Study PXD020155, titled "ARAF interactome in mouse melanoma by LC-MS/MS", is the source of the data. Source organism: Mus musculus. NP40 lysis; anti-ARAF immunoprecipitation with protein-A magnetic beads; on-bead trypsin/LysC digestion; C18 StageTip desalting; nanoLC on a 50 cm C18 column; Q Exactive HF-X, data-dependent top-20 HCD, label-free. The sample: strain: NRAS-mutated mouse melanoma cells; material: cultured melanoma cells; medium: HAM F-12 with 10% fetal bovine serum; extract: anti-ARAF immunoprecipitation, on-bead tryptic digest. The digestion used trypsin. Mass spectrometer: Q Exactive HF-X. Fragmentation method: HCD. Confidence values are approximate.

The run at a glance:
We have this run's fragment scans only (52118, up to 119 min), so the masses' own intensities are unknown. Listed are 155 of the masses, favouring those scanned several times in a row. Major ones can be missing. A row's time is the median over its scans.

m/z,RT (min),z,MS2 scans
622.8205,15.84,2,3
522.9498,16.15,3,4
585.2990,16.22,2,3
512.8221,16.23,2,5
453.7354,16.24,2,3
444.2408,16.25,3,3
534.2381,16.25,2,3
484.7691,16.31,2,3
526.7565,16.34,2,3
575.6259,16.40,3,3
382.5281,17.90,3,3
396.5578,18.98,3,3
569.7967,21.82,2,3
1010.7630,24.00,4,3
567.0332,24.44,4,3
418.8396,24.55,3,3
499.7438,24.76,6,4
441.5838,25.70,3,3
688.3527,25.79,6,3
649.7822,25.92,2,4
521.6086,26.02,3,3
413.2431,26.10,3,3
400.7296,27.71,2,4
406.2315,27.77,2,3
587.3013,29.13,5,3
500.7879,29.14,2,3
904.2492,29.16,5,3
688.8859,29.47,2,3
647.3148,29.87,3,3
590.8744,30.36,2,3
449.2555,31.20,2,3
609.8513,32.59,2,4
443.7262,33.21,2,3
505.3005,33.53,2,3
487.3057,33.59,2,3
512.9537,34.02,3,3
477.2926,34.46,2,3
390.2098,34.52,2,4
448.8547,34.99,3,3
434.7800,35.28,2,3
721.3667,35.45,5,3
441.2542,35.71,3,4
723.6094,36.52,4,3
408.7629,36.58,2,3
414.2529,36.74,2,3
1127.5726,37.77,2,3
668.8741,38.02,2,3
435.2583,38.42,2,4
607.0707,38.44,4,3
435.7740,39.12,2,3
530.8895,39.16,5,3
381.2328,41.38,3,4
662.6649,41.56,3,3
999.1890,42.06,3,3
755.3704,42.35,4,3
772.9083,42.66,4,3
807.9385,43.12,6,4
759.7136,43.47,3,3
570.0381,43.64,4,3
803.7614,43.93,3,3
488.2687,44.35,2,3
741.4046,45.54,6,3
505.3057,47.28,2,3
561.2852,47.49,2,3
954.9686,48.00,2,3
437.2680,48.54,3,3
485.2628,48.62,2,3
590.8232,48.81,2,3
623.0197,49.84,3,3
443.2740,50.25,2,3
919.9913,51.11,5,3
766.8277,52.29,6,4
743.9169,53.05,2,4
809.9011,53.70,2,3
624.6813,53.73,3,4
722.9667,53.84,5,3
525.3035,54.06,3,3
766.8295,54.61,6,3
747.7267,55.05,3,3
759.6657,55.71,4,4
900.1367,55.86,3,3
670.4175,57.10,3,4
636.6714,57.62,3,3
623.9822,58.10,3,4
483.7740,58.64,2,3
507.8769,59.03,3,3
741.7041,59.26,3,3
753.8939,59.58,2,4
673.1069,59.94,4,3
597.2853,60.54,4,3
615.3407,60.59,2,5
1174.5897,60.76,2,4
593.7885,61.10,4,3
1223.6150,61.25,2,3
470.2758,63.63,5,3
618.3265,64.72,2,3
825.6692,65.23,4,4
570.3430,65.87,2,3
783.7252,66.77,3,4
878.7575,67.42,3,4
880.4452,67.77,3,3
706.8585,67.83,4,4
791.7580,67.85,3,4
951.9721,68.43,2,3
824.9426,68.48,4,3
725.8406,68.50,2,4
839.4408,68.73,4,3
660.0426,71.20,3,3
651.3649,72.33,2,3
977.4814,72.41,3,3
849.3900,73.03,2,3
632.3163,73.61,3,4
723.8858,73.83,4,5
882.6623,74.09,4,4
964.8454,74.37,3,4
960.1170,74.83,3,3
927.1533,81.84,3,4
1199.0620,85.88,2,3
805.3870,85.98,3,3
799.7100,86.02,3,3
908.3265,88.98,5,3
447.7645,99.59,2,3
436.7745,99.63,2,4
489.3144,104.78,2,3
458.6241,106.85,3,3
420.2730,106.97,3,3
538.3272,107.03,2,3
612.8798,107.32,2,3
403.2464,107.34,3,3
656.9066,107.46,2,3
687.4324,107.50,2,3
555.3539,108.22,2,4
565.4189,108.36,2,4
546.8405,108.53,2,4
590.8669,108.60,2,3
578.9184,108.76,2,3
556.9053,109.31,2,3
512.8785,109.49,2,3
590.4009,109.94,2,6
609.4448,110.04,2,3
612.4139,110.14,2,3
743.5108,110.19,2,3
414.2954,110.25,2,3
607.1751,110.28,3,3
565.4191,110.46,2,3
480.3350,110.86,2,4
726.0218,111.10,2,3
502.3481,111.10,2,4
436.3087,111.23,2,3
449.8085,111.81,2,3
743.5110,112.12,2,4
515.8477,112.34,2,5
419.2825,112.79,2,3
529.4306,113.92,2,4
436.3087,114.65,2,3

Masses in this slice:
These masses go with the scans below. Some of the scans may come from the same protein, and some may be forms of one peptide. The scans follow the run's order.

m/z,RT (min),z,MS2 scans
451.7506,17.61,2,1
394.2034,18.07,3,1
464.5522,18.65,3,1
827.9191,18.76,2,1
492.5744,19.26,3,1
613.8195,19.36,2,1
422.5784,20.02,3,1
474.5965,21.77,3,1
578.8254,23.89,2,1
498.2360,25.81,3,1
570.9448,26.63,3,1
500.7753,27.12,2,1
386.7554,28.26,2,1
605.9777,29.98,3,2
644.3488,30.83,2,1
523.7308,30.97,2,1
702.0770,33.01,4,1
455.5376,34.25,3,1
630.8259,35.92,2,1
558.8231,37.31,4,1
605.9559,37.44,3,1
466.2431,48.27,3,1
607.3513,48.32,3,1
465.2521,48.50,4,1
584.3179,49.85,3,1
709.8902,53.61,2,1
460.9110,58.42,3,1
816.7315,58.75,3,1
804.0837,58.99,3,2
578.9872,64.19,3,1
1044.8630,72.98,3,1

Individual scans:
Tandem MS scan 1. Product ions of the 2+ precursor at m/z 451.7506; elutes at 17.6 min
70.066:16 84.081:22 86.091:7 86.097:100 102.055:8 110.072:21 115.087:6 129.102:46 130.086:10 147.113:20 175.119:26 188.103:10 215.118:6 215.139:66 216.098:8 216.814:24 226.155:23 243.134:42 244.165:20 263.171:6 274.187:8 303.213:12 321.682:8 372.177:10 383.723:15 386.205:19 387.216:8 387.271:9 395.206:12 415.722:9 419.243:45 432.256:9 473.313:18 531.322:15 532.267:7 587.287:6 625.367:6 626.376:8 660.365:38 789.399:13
Annotated peaks: 147.113 (y1 +K), 303.213 (y2 +R), 432.256 (y3 +E), 531.322 (y4 +V), 660.365 (y5 +E), 789.399 (y6 +E), 395.206 (y6^2+), 243.134 (b2 +LE), 372.177 (b3 +E), 129.102 (y1-H2O), 130.086 (y1-NH3), 321.682 (y5-H2O^2+), 386.205 (y6-H2O^2+), 215.139 (a2), 84.081 (imm. K-NH3), 86.097 (imm. L/I), 102.055 (imm. E)
Match: LEEVERK
Certainty: strong
Close rivals: none close

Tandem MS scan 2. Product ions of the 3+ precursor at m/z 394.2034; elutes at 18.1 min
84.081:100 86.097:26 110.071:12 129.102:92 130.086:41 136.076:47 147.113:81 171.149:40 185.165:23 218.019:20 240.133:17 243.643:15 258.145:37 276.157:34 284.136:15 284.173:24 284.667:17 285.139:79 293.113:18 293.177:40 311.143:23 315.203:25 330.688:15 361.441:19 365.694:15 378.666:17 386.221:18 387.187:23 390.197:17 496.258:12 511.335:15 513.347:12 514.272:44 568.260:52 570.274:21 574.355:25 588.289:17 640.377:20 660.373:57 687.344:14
Annotated peaks: 147.113 (y1 +K), 276.157 (y2 +E), 568.260 (y4 +YE), 514.272 (b5), 129.102 (y1-H2O), 130.086 (y1-NH3), 258.145 (y2-H2O), 387.187 (y3-H2O), 496.258 (b5-H2O), 84.081 (imm. K-NH3), 136.076 (imm. Y)
Match: AARQSVYEEK
Certainty: strong
Close rivals: none close

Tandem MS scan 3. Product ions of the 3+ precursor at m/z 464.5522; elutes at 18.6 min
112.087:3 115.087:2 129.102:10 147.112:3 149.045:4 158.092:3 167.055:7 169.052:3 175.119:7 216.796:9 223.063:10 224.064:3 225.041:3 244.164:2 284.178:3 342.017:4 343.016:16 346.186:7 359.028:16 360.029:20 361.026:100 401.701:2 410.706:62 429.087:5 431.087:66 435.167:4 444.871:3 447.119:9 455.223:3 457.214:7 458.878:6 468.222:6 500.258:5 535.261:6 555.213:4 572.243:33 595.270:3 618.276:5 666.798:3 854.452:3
Annotated peaks: 175.119 (y1 +R), 535.261 (y4 +SSW), 346.186 (y5^2+ +R), 410.706 (y6^2+ +E), 468.222 (y7^2+ +D), 618.276 (y11^2+), 457.214 (b5), 572.243 (b6 +D), 158.092 (y1-NH3), 401.701 (y6-H2O^2+), 555.213 (b6-NH3), 458.878 (precursor-NH3^3+), 112.087 (imm. R-NH3)
Match: RGGADDERSSWR
Certainty: very strong
Close rivals: none close

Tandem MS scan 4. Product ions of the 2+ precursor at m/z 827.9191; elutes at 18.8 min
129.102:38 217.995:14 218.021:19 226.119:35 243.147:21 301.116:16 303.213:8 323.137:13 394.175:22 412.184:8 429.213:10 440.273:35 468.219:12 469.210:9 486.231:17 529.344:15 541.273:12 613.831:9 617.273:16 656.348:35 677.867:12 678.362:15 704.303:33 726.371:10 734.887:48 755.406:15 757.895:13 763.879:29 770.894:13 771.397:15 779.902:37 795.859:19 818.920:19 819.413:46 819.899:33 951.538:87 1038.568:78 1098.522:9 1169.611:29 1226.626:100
Annotated peaks: 303.213 (y2 +RK), 440.273 (y3 +H), 656.348 (y5 +SE), 951.538 (y8 +PVV), 1038.568 (y9 +S), 1169.611 (y10 +M), 1226.626 (y11 +G), 677.867 (y12^2+ +K), 734.887 (y13^2+ +N), 301.116 (b3 +ADN), 429.213 (b4 +K), 486.231 (b5 +G), 617.273 (b6 +M), 704.303 (b7 +S), 129.102 (y1-H2O), 726.371 (y13-NH3^2+), 412.184 (b4-NH3), 468.219 (b5-H2O), 469.210 (b5-NH3), 818.920 (precursor-H2O^2+), 819.413 (precursor-NH3^2+), 243.147 (NK internal)
Match: ADNKGMSPVVSEHRK
Certainty: very strong
Close rivals: none close

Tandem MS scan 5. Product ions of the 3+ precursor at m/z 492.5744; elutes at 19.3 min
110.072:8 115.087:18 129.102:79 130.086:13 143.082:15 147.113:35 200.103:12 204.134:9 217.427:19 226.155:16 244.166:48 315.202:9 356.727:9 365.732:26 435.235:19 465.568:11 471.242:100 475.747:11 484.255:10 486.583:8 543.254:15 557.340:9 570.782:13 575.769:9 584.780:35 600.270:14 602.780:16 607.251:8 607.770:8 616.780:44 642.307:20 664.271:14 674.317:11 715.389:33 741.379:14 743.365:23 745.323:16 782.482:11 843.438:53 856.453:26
Annotated peaks: 147.113 (y1 +K), 244.166 (y2 +P), 715.389 (y6), 435.235 (y8^2+ +GP), 607.251 (b5), 664.271 (b6 +G), 616.780 (b11^2+), 129.102 (y1-H2O), 130.086 (y1-NH3), 226.155 (y2-H2O), 543.254 (b5-CH4SO), 600.270 (b6-CH4SO), 607.770 (b11-H2O^2+), 471.242 (precursor-CH4SO^3+)
Match: RM(ox)SSEGPPRMSPK
Certainty: strong
Close rivals: none close

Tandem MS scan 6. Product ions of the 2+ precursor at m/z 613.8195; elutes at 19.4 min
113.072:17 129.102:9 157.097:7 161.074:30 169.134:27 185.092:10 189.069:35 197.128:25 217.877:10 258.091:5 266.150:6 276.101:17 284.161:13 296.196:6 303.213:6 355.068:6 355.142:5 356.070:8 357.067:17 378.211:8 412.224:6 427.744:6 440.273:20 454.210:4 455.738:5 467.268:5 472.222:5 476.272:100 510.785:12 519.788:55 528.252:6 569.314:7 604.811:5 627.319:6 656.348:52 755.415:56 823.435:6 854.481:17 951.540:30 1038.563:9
Against scan 4, this peptide measures about 428.20 Da lighter. Recurring here: that scan's y2, y3, y5, y8 and y9. Moved by the same mass: that scan's b6 to 189.069 (b2 here), b7 to 276.101 (b3 here).
Annotated peaks: 303.213 (y2 +RK), 440.273 (y3 +H), 569.314 (y4 +E), 656.348 (y5 +S), 755.415 (y6 +V), 378.211 (y6^2+), 854.481 (y7 +V), 427.744 (y7^2+), 951.540 (y8 +P), 476.272 (y8^2+), 1038.563 (y9 +S), 519.788 (y9^2+), 189.069 (b2 +GM), 276.101 (b3 +S), 472.222 (b5 +PV), 129.102 (y1-H2O), 467.268 (y8-H2O^2+), 510.785 (y9-H2O^2+), 258.091 (b3-H2O), 355.142 (b4-H2O), 454.210 (b5-H2O), 161.074 (a2), 604.811 (precursor-H2O^2+), 157.097 (SP-CO internal), 169.134 (PV-CO internal), 185.092 (SP internal), 197.128 (PV internal), 266.150 (SPV-H2O internal), 284.161 (SPV internal), 296.196 (PVV internal)
Match: GMSPVVSEHRK
Certainty: very strong
Close rivals: none close

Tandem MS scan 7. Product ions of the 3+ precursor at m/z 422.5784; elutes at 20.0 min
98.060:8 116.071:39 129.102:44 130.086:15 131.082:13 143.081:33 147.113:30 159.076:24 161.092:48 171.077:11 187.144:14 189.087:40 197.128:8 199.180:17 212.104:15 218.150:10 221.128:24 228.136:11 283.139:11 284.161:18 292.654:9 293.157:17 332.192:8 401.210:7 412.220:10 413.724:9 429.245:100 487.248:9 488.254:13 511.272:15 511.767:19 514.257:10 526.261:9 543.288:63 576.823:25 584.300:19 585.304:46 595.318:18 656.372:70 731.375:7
Annotated peaks: 147.113 (y1 +K), 576.823 (y9^2+), 129.102 (y1-H2O), 130.086 (y1-NH3), 511.272 (y8-H2O^2+), 511.767 (y8-NH3^2+), 199.180 (a2)
Match: ILQEHEQIKK
Certainty: weak
Close rivals: none close

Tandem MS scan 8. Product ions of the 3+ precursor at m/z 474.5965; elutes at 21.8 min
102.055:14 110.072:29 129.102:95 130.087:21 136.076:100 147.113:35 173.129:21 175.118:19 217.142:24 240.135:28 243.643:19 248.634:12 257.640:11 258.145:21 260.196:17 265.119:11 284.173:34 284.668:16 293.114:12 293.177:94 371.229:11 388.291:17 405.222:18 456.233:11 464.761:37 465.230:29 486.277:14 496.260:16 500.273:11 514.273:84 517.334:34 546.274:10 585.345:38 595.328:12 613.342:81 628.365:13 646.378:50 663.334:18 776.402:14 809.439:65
Relative to scan 2, the neutral mass is about 241.18 Da heavier. Shared peaks include that scan's b5 and y1. Shifted by that mass: scan 2's y2 to 517.334 (y4 here), y4 to 809.439 (y6 here).
Annotated peaks: 147.113 (y1 +K), 260.196 (y2 +L), 388.291 (y3 +K), 517.334 (y4 +E), 646.378 (y5 +E), 809.439 (y6 +Y), 405.222 (y6^2+), 514.273 (b5), 257.640 (b5^2+), 613.342 (b6 +V), 776.402 (b7 +Y), 129.102 (y1-H2O), 130.087 (y1-NH3), 628.365 (y5-H2O), 496.260 (b5-H2O), 248.634 (b5-H2O^2+), 595.328 (b6-H2O), 486.277 (a5), 585.345 (a6), 240.135 (EK-H2O internal), 258.145 (EK internal), 265.119 (YE-CO internal), 293.114 (YE internal), 371.229 (EKL internal), 500.273 (EEKL internal), 102.055 (imm. E), 136.076 (imm. Y)
Match: AARQSVYEEKLK
Certainty: very strong
Close rivals: none close

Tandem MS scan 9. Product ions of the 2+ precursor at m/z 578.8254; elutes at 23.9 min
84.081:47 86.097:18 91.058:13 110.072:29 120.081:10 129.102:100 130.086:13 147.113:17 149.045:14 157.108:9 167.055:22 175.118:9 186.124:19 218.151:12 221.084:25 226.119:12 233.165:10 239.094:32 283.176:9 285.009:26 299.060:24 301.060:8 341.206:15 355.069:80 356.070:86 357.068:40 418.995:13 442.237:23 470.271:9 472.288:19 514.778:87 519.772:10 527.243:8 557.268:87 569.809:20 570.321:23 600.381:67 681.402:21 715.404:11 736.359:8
Annotated peaks: 147.113 (y1 +K), 600.381 (y5), 715.404 (y6 +D), 442.237 (b4), 557.268 (b5 +D), 129.102 (y1-H2O), 130.086 (y1-NH3), 569.809 (precursor-H2O^2+), 570.321 (precursor-NH3^2+), 84.081 (imm. K-NH3), 86.097 (imm. L/I)
Match: RLGDDPLSRK
Certainty: strong
Close rivals: none close

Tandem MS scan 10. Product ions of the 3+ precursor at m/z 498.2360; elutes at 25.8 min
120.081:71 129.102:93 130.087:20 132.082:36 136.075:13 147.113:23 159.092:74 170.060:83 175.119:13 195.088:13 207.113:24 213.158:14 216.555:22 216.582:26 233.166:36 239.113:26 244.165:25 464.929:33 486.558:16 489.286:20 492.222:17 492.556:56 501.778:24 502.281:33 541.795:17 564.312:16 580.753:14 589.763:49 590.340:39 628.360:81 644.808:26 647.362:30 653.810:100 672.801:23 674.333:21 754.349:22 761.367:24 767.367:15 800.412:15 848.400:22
Annotated peaks: 147.113 (y1 +K), 590.340 (y4 +TWR), 647.362 (y5 +G), 653.810 (y11^2+), 129.102 (y1-H2O), 130.087 (y1-NH3), 644.808 (y11-H2O^2+), 492.556 (precursor-NH3^3+), 159.092 (imm. W)
Match: WGDRDSEGTWRK
Certainty: strong
Close rivals: none close

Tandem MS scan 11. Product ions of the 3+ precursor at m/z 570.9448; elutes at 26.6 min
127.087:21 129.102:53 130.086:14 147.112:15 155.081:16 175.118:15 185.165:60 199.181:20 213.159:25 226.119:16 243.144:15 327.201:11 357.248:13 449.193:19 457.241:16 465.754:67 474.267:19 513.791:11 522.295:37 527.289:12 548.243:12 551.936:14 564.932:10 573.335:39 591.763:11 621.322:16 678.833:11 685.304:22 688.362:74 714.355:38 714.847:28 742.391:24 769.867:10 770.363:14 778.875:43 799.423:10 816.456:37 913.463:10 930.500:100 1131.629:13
Annotated peaks: 147.112 (y1 +K), 527.289 (y5), 621.322 (y10^2+), 678.833 (y11^2+ +D), 714.355 (y12^2+ +A), 778.875 (y13^2+ +E), 551.936 (y14^3+ +P), 155.081 (b2 +GP), 129.102 (y1-H2O), 130.086 (y1-NH3), 769.867 (y13-H2O^2+), 770.363 (y13-NH3^2+), 127.087 (a2), 564.932 (precursor-H2O^3+)
Match: GPEADSEWRRGPPEK
Certainty: strong
Close rivals: none close

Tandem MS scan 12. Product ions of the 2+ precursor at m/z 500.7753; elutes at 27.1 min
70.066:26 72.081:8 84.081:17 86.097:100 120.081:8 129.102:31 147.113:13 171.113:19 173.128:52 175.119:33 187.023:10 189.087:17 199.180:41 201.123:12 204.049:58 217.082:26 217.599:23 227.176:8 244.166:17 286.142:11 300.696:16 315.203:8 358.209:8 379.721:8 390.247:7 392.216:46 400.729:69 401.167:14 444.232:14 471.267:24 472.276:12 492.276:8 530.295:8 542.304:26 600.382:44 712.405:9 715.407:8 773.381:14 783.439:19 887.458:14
Against scan 9, this peptide measures about 156.10 Da lighter. The peaks in common include scan 9's y1, y5 and y6. Moved by the same mass: that scan's b4 to 286.142 (b3 here), b5 to 401.167 (b4 here).
Annotated peaks: 147.113 (y1 +K), 390.247 (y3 +SR), 600.382 (y5 +PL), 300.696 (y5^2+), 715.407 (y6 +D), 358.209 (y6^2+), 887.458 (y8 +GD), 444.232 (y8^2+), 171.113 (b2 +LG), 286.142 (b3 +D), 401.167 (b4 +D), 129.102 (y1-H2O), 70.066 (imm. P), 84.081 (imm. K-NH3), 86.097 (imm. L/I)
Match: LGDDPLSRK
Certainty: very strong
Close rivals: none close

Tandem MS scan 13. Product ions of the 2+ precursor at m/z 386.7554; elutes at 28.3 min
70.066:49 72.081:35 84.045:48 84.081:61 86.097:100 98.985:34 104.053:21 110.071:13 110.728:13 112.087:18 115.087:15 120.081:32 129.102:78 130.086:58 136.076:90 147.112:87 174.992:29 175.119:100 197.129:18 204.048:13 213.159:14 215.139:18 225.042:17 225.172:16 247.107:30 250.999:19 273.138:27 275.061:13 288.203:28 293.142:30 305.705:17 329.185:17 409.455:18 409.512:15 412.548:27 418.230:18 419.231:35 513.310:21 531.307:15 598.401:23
Annotated peaks: none
Match: no peptide assigned

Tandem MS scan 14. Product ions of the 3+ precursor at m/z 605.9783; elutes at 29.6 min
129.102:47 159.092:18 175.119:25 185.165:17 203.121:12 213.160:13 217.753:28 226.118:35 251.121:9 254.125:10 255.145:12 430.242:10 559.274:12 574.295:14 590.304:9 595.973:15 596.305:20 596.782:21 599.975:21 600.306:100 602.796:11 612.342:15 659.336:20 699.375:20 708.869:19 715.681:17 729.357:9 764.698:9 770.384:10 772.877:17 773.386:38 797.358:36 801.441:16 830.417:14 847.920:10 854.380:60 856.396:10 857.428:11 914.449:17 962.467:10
Annotated peaks: 175.119 (y1 +R), 574.295 (y5), 559.274 (y10^2+), 602.796 (y11^2+ +S), 659.336 (y12^2+ +L), 708.869 (y13^2+ +V), 773.386 (y14^2+ +E), 612.342 (b5), 699.375 (b6 +S), 729.357 (b13^2+), 772.877 (b14^2+ +S), 255.145 (y2-NH3), 770.384 (y7-NH3), 857.428 (y8-NH3), 914.449 (y9-NH3), 254.125 (b2-NH3), 599.975 (precursor-H2O^3+), 600.306 (precursor-NH3^3+), 185.165 (VL-CO internal), 213.160 (VL internal), 159.092 (imm. W)
Match: NREVLSWGSGRQSSPR
Certainty: very strong
Close rivals: none close

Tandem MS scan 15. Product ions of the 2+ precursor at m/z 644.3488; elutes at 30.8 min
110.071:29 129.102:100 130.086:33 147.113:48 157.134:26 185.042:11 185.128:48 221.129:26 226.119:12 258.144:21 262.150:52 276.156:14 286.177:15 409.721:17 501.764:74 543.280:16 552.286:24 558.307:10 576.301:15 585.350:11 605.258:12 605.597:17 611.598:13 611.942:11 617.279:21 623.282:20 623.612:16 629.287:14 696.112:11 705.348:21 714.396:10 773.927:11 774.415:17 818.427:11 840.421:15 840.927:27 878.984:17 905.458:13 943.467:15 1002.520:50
Annotated peaks: 262.150 (y2 +SR), 576.301 (y5 +AKD), 705.348 (y6 +E), 818.427 (y7 +I), 409.721 (y7^2+), 905.458 (y8 +S), 1002.520 (y9 +P), 501.764 (y9^2+), 552.286 (y10^2+ +T), 185.128 (b2 +AL), 286.177 (b3 +T), 558.307 (y5-H2O), 543.280 (y10-H2O^2+), 157.134 (a2)
Match: ALTPSIEAKDSR
Certainty: very strong
Close rivals: none close

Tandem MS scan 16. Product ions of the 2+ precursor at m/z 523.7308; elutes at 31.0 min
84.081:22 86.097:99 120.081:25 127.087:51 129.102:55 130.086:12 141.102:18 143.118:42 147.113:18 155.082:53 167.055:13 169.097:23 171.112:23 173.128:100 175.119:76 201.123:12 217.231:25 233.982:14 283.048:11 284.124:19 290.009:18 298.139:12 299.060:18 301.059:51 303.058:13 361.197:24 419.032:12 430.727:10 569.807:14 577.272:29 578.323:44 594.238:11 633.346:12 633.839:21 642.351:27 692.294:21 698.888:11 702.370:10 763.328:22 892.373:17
Annotated peaks: 175.119 (y1 +R), 361.197 (y2 +W), 577.272 (y4 +SE), 692.294 (y5 +D), 763.328 (y6 +A), 892.373 (y7 +E), 155.082 (b2 +GP), 284.124 (b3 +E), 127.087 (a2), 298.139 (PEA internal)
Match: GPEADSEWR
Certainty: very strong
Close rivals: none close

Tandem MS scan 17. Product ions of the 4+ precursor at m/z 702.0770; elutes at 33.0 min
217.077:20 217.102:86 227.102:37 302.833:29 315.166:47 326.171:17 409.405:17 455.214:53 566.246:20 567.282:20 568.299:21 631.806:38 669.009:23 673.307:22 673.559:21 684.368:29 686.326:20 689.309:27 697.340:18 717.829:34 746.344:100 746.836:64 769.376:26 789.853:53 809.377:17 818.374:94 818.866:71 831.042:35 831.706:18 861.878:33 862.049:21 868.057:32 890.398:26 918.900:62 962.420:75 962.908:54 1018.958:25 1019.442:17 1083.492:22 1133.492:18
Annotated peaks: 567.282 (y11^2+), 631.806 (y12^2+ +E), 689.309 (y13^2+ +D), 717.829 (y14^2+ +G), 746.344 (y15^2+ +G), 789.853 (y16^2+ +S), 818.374 (y17^2+ +G), 861.878 (y18^2+ +S), 890.398 (y19^2+ +G), 918.900 (y20^2+ +G), 962.420 (y21^2+ +S), 1018.958 (y22^2+ +L), 1083.492 (y23^2+ +E), 831.042 (y26^3+ +PEV), 315.166 (b3 +SVQ), 769.376 (b7), 809.377 (y17-H2O^2+), 227.102 (PE internal), 326.171 (PEV internal), 455.214 (PEVE internal), 568.299 (PEVEL internal)
Match: SVQPEVELSGGSGSGGDEGADESRGASRK
Certainty: very strong
Close rivals: none close

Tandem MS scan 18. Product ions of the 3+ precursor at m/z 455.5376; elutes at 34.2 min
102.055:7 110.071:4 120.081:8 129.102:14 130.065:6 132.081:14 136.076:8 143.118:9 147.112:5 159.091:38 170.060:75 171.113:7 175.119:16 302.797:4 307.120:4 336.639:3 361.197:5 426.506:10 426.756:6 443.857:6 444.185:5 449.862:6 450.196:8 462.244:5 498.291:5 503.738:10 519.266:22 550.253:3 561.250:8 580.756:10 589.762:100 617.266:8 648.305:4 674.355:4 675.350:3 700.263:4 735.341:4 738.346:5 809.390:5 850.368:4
Relative to scan 10, the neutral mass is about 128.10 Da lighter. Moved by the same mass, divided by the ion's charge: scan 10's y4 to 462.244 (y3 here), y5 to 519.266 (y4 here), y11^2+ to 589.762 (y10^2+ here).
Annotated peaks: 175.119 (y1 +R), 361.197 (y2 +W), 462.244 (y3 +T), 519.266 (y4 +G), 648.305 (y5 +E), 735.341 (y6 +S), 850.368 (y7 +D), 503.738 (y8^2+ +R), 561.250 (y9^2+ +D), 589.762 (y10^2+ +G), 580.756 (y10-H2O^2+), 307.120 (b5-NH3^2+), 700.263 (b6-NH3), 449.862 (precursor-NH3^3+), 444.185 (GDRD internal), 102.055 (imm. E), 159.091 (imm. W), 450.196 (precursor-NH3^3+ M+1)
Match: WGDRDSEGTWR
Certainty: very strong
Close rivals: none close

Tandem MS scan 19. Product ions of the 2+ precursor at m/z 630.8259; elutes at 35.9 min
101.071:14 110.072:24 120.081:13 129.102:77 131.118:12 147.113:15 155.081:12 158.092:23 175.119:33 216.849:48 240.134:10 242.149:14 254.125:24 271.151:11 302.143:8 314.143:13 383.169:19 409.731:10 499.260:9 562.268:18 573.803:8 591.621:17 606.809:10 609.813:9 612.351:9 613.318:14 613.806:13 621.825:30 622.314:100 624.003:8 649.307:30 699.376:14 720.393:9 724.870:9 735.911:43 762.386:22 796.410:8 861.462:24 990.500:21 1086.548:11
Against scan 14, this peptide measures about 555.28 Da lighter. Shared peaks include that scan's b5, b6 and y1.
Annotated peaks: 175.119 (y1 +R), 562.268 (y5), 649.307 (y6 +S), 762.386 (y7 +L), 861.462 (y8 +V), 990.500 (y9 +E), 573.803 (y10^2+ +R), 271.151 (b2 +NR), 499.260 (b4 +EV), 612.351 (b5 +L), 699.376 (b6 +S), 1086.548 (b10), 158.092 (y1-NH3), 302.143 (y3-NH3), 254.125 (b2-NH3), 383.169 (b3-NH3), 621.825 (precursor-H2O^2+), 622.314 (precursor-NH3^2+)
Match: NREVLSWGSGR
Certainty: very strong
Close rivals: none close

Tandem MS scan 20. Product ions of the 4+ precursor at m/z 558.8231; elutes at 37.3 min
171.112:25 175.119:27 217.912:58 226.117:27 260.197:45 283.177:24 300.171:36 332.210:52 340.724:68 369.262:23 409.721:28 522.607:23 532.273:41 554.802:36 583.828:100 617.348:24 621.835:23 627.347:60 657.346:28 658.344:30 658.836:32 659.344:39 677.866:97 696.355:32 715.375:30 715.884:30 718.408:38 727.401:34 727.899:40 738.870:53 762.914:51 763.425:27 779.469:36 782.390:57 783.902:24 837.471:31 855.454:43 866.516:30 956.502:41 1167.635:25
Annotated peaks: 260.197 (y2 +LK), 718.408 (y7), 855.454 (y8 +H), 956.502 (y9 +T), 583.828 (y11^2+ +PI), 627.347 (y12^2+ +S), 677.866 (y13^2+ +T), 727.401 (y14^2+ +V), 762.914 (y15^2+ +A), 779.469 (b8), 837.471 (y8-H2O), 727.899 (y14^2+ M+1)
Match: KGKTPPVAVTSPITHTAQSALK
Certainty: strong
Close rivals: none close

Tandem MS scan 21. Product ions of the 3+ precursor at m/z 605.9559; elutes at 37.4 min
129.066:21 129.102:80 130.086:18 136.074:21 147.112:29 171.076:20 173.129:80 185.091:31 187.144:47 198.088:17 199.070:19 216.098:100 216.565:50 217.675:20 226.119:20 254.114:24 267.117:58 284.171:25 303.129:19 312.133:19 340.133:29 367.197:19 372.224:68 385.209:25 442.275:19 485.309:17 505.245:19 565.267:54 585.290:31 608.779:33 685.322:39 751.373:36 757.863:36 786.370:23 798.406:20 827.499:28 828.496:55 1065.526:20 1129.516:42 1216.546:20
Annotated peaks: 147.112 (y1 +K), 284.171 (y2 +H), 685.322 (y6), 798.406 (y7 +L), 1129.516 (y10 +PSM(ox)), 565.267 (y10^2+), 1216.546 (y11 +S), 608.779 (y11^2+), 505.245 (y14^3+ +PSI), 216.098 (b2 +TN), 303.129 (b3 +S), 129.102 (y1-H2O), 130.086 (y1-NH3), 1065.526 (y10-CH4SO), 198.088 (b2-H2O), 199.070 (b2-NH3), 385.209 (SPSI internal)
Match: TNSPSISPSM(ox)LSNAEHK
Certainty: very strong
Close rivals: none close

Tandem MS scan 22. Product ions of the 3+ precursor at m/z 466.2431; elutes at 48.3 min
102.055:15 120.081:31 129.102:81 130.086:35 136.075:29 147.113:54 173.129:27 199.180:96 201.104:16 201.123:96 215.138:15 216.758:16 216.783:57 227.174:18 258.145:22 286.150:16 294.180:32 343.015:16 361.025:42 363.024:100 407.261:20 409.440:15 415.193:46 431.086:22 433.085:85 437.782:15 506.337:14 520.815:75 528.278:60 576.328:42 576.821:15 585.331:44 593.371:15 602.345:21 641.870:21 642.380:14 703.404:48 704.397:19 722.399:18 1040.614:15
Annotated peaks: 147.113 (y1 +K), 294.180 (y2 +F), 407.261 (y3 +L), 506.337 (y4 +V), 593.371 (y5 +S), 722.399 (y6 +E), 286.150 (b2 +RE), 415.193 (b3 +E), 528.278 (b4 +I), 129.102 (y1-H2O), 130.086 (y1-NH3), 704.397 (y6-H2O), 102.055 (imm. E), 120.081 (imm. F)
Match: REEIM(ox)ESVLFK
Certainty: very strong
Close rivals: none close

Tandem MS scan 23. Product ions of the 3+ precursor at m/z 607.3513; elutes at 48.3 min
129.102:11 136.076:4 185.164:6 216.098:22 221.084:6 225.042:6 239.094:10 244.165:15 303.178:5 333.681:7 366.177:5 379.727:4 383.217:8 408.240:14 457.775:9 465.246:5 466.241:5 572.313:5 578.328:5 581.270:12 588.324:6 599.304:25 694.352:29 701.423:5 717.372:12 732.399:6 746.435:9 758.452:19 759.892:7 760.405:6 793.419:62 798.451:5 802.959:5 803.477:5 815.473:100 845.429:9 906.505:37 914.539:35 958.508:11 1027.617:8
Annotated peaks: 244.165 (y2 +PK), 701.423 (y6), 758.452 (y7 +G), 379.727 (y7^2+), 815.473 (y8 +G), 408.240 (y8^2+), 914.539 (y9 +V), 457.775 (y9^2+), 1027.617 (y10 +L), 746.435 (y14^2+), 216.098 (b2 +SQ), 466.241 (b4 +IH), 581.270 (b5 +D), 694.352 (b6 +I), 793.419 (b7 +V), 906.505 (b8 +L), 732.399 (b14^2+), 129.102 (y1-H2O), 798.451 (y8-NH3), 366.177 (IHD internal), 465.246 (HDIV internal)
Match: SQIHDIVLVGGSTRIPK
Certainty: very strong
Close rivals: none close
Probably mixed in: QELQEWVQR/2 at m/z 608.31, with 303.178 (y2), 588.324 (y4), 717.372 (y5), 845.429 (y6), 958.508 (y7)

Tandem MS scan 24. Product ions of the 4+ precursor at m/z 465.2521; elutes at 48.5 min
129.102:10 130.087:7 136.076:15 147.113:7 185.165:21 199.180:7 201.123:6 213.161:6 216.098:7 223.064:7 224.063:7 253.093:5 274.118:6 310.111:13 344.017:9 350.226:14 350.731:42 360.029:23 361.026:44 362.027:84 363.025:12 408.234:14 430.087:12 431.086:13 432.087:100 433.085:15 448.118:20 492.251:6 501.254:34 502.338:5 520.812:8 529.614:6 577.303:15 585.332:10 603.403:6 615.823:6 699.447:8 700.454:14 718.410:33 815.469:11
Annotated peaks: none
Match: unassigned

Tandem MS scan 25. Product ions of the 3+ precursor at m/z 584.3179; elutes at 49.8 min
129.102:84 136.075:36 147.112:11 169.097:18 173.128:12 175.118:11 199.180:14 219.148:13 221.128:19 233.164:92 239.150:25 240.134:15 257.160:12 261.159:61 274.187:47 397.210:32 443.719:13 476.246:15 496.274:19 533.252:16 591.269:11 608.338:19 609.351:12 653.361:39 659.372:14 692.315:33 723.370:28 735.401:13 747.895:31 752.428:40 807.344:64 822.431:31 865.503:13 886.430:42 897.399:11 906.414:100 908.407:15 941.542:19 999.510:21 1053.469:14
Annotated peaks: 147.112 (y1 +K), 608.338 (y5), 723.370 (y6 +D), 886.430 (y7 +Y), 443.719 (y7^2+), 999.510 (y8 +L), 747.895 (y13^2+), 257.160 (b2 +KQ), 653.361 (b6), 752.428 (b7 +V), 865.503 (b8 +L), 129.102 (y1-H2O), 659.372 (y6-CH4SO), 822.431 (y7-CH4SO), 239.150 (b2-H2O), 240.134 (b2-NH3), 169.097 (b3-NH3^2+), 261.159 (b5-NH3^2+), 735.401 (b7-NH3), 397.210 (PALD internal), 496.274 (PALDV internal), 136.075 (imm. Y)
Match: KQPALDVLYDVM(ox)KSK
Certainty: very strong
Close rivals: none close

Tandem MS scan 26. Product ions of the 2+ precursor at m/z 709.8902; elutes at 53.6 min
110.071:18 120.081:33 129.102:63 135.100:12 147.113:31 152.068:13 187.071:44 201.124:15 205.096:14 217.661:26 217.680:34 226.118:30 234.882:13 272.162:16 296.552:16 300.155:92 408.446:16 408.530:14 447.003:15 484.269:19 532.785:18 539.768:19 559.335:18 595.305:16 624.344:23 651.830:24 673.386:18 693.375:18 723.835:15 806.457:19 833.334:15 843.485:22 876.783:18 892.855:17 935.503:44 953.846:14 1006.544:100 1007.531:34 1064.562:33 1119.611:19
Annotated peaks: 147.113 (y1 +K), 693.375 (y6), 806.457 (y7 +L), 935.503 (y8 +E), 1006.544 (y9 +A), 1119.611 (y10 +L), 187.071 (b2 +DA), 300.155 (b3 +L), 484.269 (b5 +LA), 129.102 (y1-H2O), 595.305 (b6-H2O), 272.162 (a3), 201.124 (LS internal)
Match: DALLAELSTTKEK
Certainty: very strong
Close rivals: none close

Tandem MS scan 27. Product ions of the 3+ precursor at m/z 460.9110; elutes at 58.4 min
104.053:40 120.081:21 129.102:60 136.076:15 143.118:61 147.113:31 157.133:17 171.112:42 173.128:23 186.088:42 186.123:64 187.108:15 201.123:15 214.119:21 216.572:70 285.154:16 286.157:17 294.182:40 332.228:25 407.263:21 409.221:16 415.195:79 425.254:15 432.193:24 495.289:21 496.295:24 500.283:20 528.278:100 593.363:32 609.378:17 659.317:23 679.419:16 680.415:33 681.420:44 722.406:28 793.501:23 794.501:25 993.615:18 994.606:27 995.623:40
Against scan 22, the neutral mass is about 16.00 Da lighter. The peaks in common include scan 22's b3, b4, y1, y2, y3, y5 and y6.
Annotated peaks: 147.113 (y1 +K), 294.182 (y2 +F), 407.263 (y3 +L), 593.363 (y5 +SV), 722.406 (y6 +E), 415.195 (b3 +REE), 528.278 (b4 +I), 659.317 (b5 +M), 129.102 (y1-H2O), 500.283 (a4), 104.053 (imm. M), 120.081 (imm. F)
Match: REEIMESVLFK
Certainty: very strong
Close rivals: none close

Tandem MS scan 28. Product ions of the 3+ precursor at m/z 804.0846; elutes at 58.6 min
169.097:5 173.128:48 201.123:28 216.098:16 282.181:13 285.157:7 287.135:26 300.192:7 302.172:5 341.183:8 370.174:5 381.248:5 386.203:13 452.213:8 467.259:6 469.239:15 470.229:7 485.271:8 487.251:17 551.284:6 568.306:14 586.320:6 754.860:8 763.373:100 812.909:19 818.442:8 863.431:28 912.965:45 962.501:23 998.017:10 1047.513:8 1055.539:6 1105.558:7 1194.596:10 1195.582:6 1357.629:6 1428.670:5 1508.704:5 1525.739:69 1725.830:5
Annotated peaks: 818.442 (y7), 1047.513 (y9 +ND), 1194.596 (y10 +F), 1357.629 (y11 +Y), 1428.670 (y12 +A), 1525.739 (y13 +P), 763.373 (y13^2+), 812.909 (y14^2+ +V), 1725.830 (y15 +T), 863.431 (y15^2+), 912.965 (y16^2+ +V), 962.501 (y17^2+ +V), 998.017 (y18^2+ +A), 1105.558 (y20^2+ +TN), 201.123 (b2 +TV), 302.172 (b3 +T), 487.251 (b5 +NA), 586.320 (b6 +V), 1508.704 (y13-NH3), 754.860 (y13-NH3^2+), 469.239 (b5-H2O), 470.229 (b5-NH3), 568.306 (b6-H2O), 173.128 (a2), 169.097 (PA internal), 216.098 (TN internal), 282.181 (VVT-H2O internal), 285.157 (NAV internal), 287.135 (TNA internal), 300.192 (VVT internal), 386.203 (VTNA internal)
Match: TVTNAVVTVPAYFNDSQRQATK
Certainty: very strong
Close rivals: none close

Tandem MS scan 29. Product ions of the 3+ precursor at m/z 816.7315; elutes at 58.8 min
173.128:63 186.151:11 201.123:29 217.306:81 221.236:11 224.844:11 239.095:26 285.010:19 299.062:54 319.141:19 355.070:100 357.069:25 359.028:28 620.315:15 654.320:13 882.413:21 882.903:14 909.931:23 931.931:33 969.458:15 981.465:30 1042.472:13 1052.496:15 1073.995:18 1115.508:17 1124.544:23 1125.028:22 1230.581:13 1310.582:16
Annotated peaks: 882.413 (y15^2+), 931.931 (y16^2+ +V), 981.465 (y17^2+ +V), 1073.995 (y19^2+ +NA), 1124.544 (y20^2+ +T), 201.123 (b2 +TV), 173.128 (a2)
Match: TVTNAVVTVPAYFNDSQRQATK plus a calcium ion in place of two protons (+37.947 Da), site not determined
Certainty: weak
Close rivals: none close

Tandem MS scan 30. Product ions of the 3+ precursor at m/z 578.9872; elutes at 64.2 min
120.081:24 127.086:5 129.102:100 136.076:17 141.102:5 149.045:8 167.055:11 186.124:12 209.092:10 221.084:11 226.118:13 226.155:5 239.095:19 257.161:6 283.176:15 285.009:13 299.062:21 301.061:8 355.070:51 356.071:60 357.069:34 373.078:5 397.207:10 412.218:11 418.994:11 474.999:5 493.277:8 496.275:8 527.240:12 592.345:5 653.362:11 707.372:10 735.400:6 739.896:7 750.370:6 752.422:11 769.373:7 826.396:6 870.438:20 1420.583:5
Relative to scan 25, this peptide measures about 15.99 Da lighter. The peaks in common include that scan's b2, b6 and b7. Shifted by that mass, divided by the ion's charge: that scan's y5 to 592.345, y6 to 707.372, y7 to 870.438, y13^2+ to 739.896.
Annotated peaks: 493.277 (y4), 592.345 (y5 +V), 707.372 (y6 +D), 870.438 (y7 +Y), 739.896 (y13^2+), 257.161 (b2 +KQ), 653.362 (b6), 752.422 (b7 +V), 129.102 (y1-H2O), 120.081 (b2-H2O^2+), 735.400 (b7-NH3), 397.207 (PALD internal), 496.275 (PALDV internal), 136.076 (imm. Y)
Match: KQPALDVLYDVMKSK
Certainty: very strong
Close rivals: none close

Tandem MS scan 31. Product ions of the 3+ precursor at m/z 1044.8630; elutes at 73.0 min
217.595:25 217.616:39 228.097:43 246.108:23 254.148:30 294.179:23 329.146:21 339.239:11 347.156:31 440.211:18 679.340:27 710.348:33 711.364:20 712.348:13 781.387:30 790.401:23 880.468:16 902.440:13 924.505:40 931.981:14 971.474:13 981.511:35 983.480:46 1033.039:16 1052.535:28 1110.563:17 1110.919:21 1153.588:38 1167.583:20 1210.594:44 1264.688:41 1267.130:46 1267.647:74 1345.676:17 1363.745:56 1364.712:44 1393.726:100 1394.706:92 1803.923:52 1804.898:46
Annotated peaks: 710.348 (y5), 781.387 (y6 +A), 880.468 (y7 +V), 981.511 (y8 +T), 1052.535 (y9 +A), 1153.588 (y10 +T), 1363.745 (y12 +PI), 1803.923 (y16), 1210.594 (y22^2+), 1267.130 (y23^2+ +I), 1393.726 (y26^2+ +PGV), 246.108 (b3 +SSA), 347.156 (b4 +T), 228.097 (b3-H2O), 329.146 (b4-H2O), 1167.583 (b24-H2O^2+), 254.148 (PGV internal)
Match: SSATPGVISFSSAHPQSQPITATVAPFQYR
Certainty: strong
Close rivals: none close

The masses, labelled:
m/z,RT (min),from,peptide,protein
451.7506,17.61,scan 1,LEEVERK,Eif3a
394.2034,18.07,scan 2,AARQSVYEEK,Eif3a
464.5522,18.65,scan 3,RGGADDERSSWR,Eif3a
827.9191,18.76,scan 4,ADNKGMSPVVSEHRK,Atxn2
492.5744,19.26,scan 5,RM(ox)SSEGPPRMSPK,Atxn2
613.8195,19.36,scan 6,GMSPVVSEHRK,Atxn2
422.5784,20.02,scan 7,ILQEHEQIKK (uncertain),"Eif3a, if the peptide is right"
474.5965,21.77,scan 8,AARQSVYEEKLK,Eif3a
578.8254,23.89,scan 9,RLGDDPLSRK,Eif3a
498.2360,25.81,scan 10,WGDRDSEGTWRK,Eif3a
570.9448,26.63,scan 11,GPEADSEWRRGPPEK,Eif3a
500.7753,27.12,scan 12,LGDDPLSRK,Eif3a
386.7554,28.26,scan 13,unassigned,-
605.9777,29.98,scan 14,NREVLSWGSGRQSSPR,Atxn2
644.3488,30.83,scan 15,ALTPSIEAKDSR,Atxn2
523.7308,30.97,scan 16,GPEADSEWR,Eif3a
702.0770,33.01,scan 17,SVQPEVELSGGSGSGGDEGADESRGASRK,Nav1
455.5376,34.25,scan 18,WGDRDSEGTWR,Eif3a
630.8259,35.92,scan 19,NREVLSWGSGR,Atxn2
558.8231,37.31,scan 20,KGKTPPVAVTSPITHTAQSALK,Nav1
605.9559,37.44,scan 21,TNSPSISPSM(ox)LSNAEHK,Atxn2
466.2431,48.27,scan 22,REEIM(ox)ESVLFK,Atxn2
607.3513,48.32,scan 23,SQIHDIVLVGGSTRIPK,Hspa8
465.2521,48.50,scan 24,unassigned,-
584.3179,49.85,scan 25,KQPALDVLYDVM(ox)KSK,Eif3a
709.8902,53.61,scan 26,DALLAELSTTKEK,Eea1
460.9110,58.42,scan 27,REEIMESVLFK,Atxn2
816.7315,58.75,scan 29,TVTNAVVTVPAYFNDSQRQATK with a calcium ion in place of two protons (+37.947 Da); the site is not settled (only a guess),"Hspa8, if the peptide is right"
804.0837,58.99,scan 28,TVTNAVVTVPAYFNDSQRQATK,Hspa8
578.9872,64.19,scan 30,KQPALDVLYDVMKSK,Eif3a
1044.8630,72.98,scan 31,SSATPGVISFSSAHPQSQPITATVAPFQYR,Nav1

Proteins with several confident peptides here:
- Scans 1, 2, 3, 8, 9, 10, 11, 12, 16, 18, 25 and 30: 11 peptides of Eukaryotic translation initiation factor 3 subunit A (Eif3a, P23116). These scans cover residues 24-38, 766-777, 851-857, 877-886, 890-916 and 1050-1061 of its 1344 residues. Scan 7 may belong here too.
- Scans 4, 5, 6, 14, 15, 19, 21, 22 and 27: 8 peptides of Ataxin-2 (Atxn2, O70305). These scans cover residues 291-301, 469-484, 583-595, 708-719, 747-761 and 830-846 of its 1285 residues.
- Scans 17, 20 and 31: 3 peptides of Neuron navigator 1 (Nav1, A0A589P973). These scans cover residues 208-237, 291-319 and 817-838 of its 2098 residues.
- Scans 23 and 28: 2 peptides of Heat shock cognate 71 kDa protein (Hspa8, P63017). These scans cover residues 138-159 and 329-345 of its 646 residues. Scan 29 may belong here too.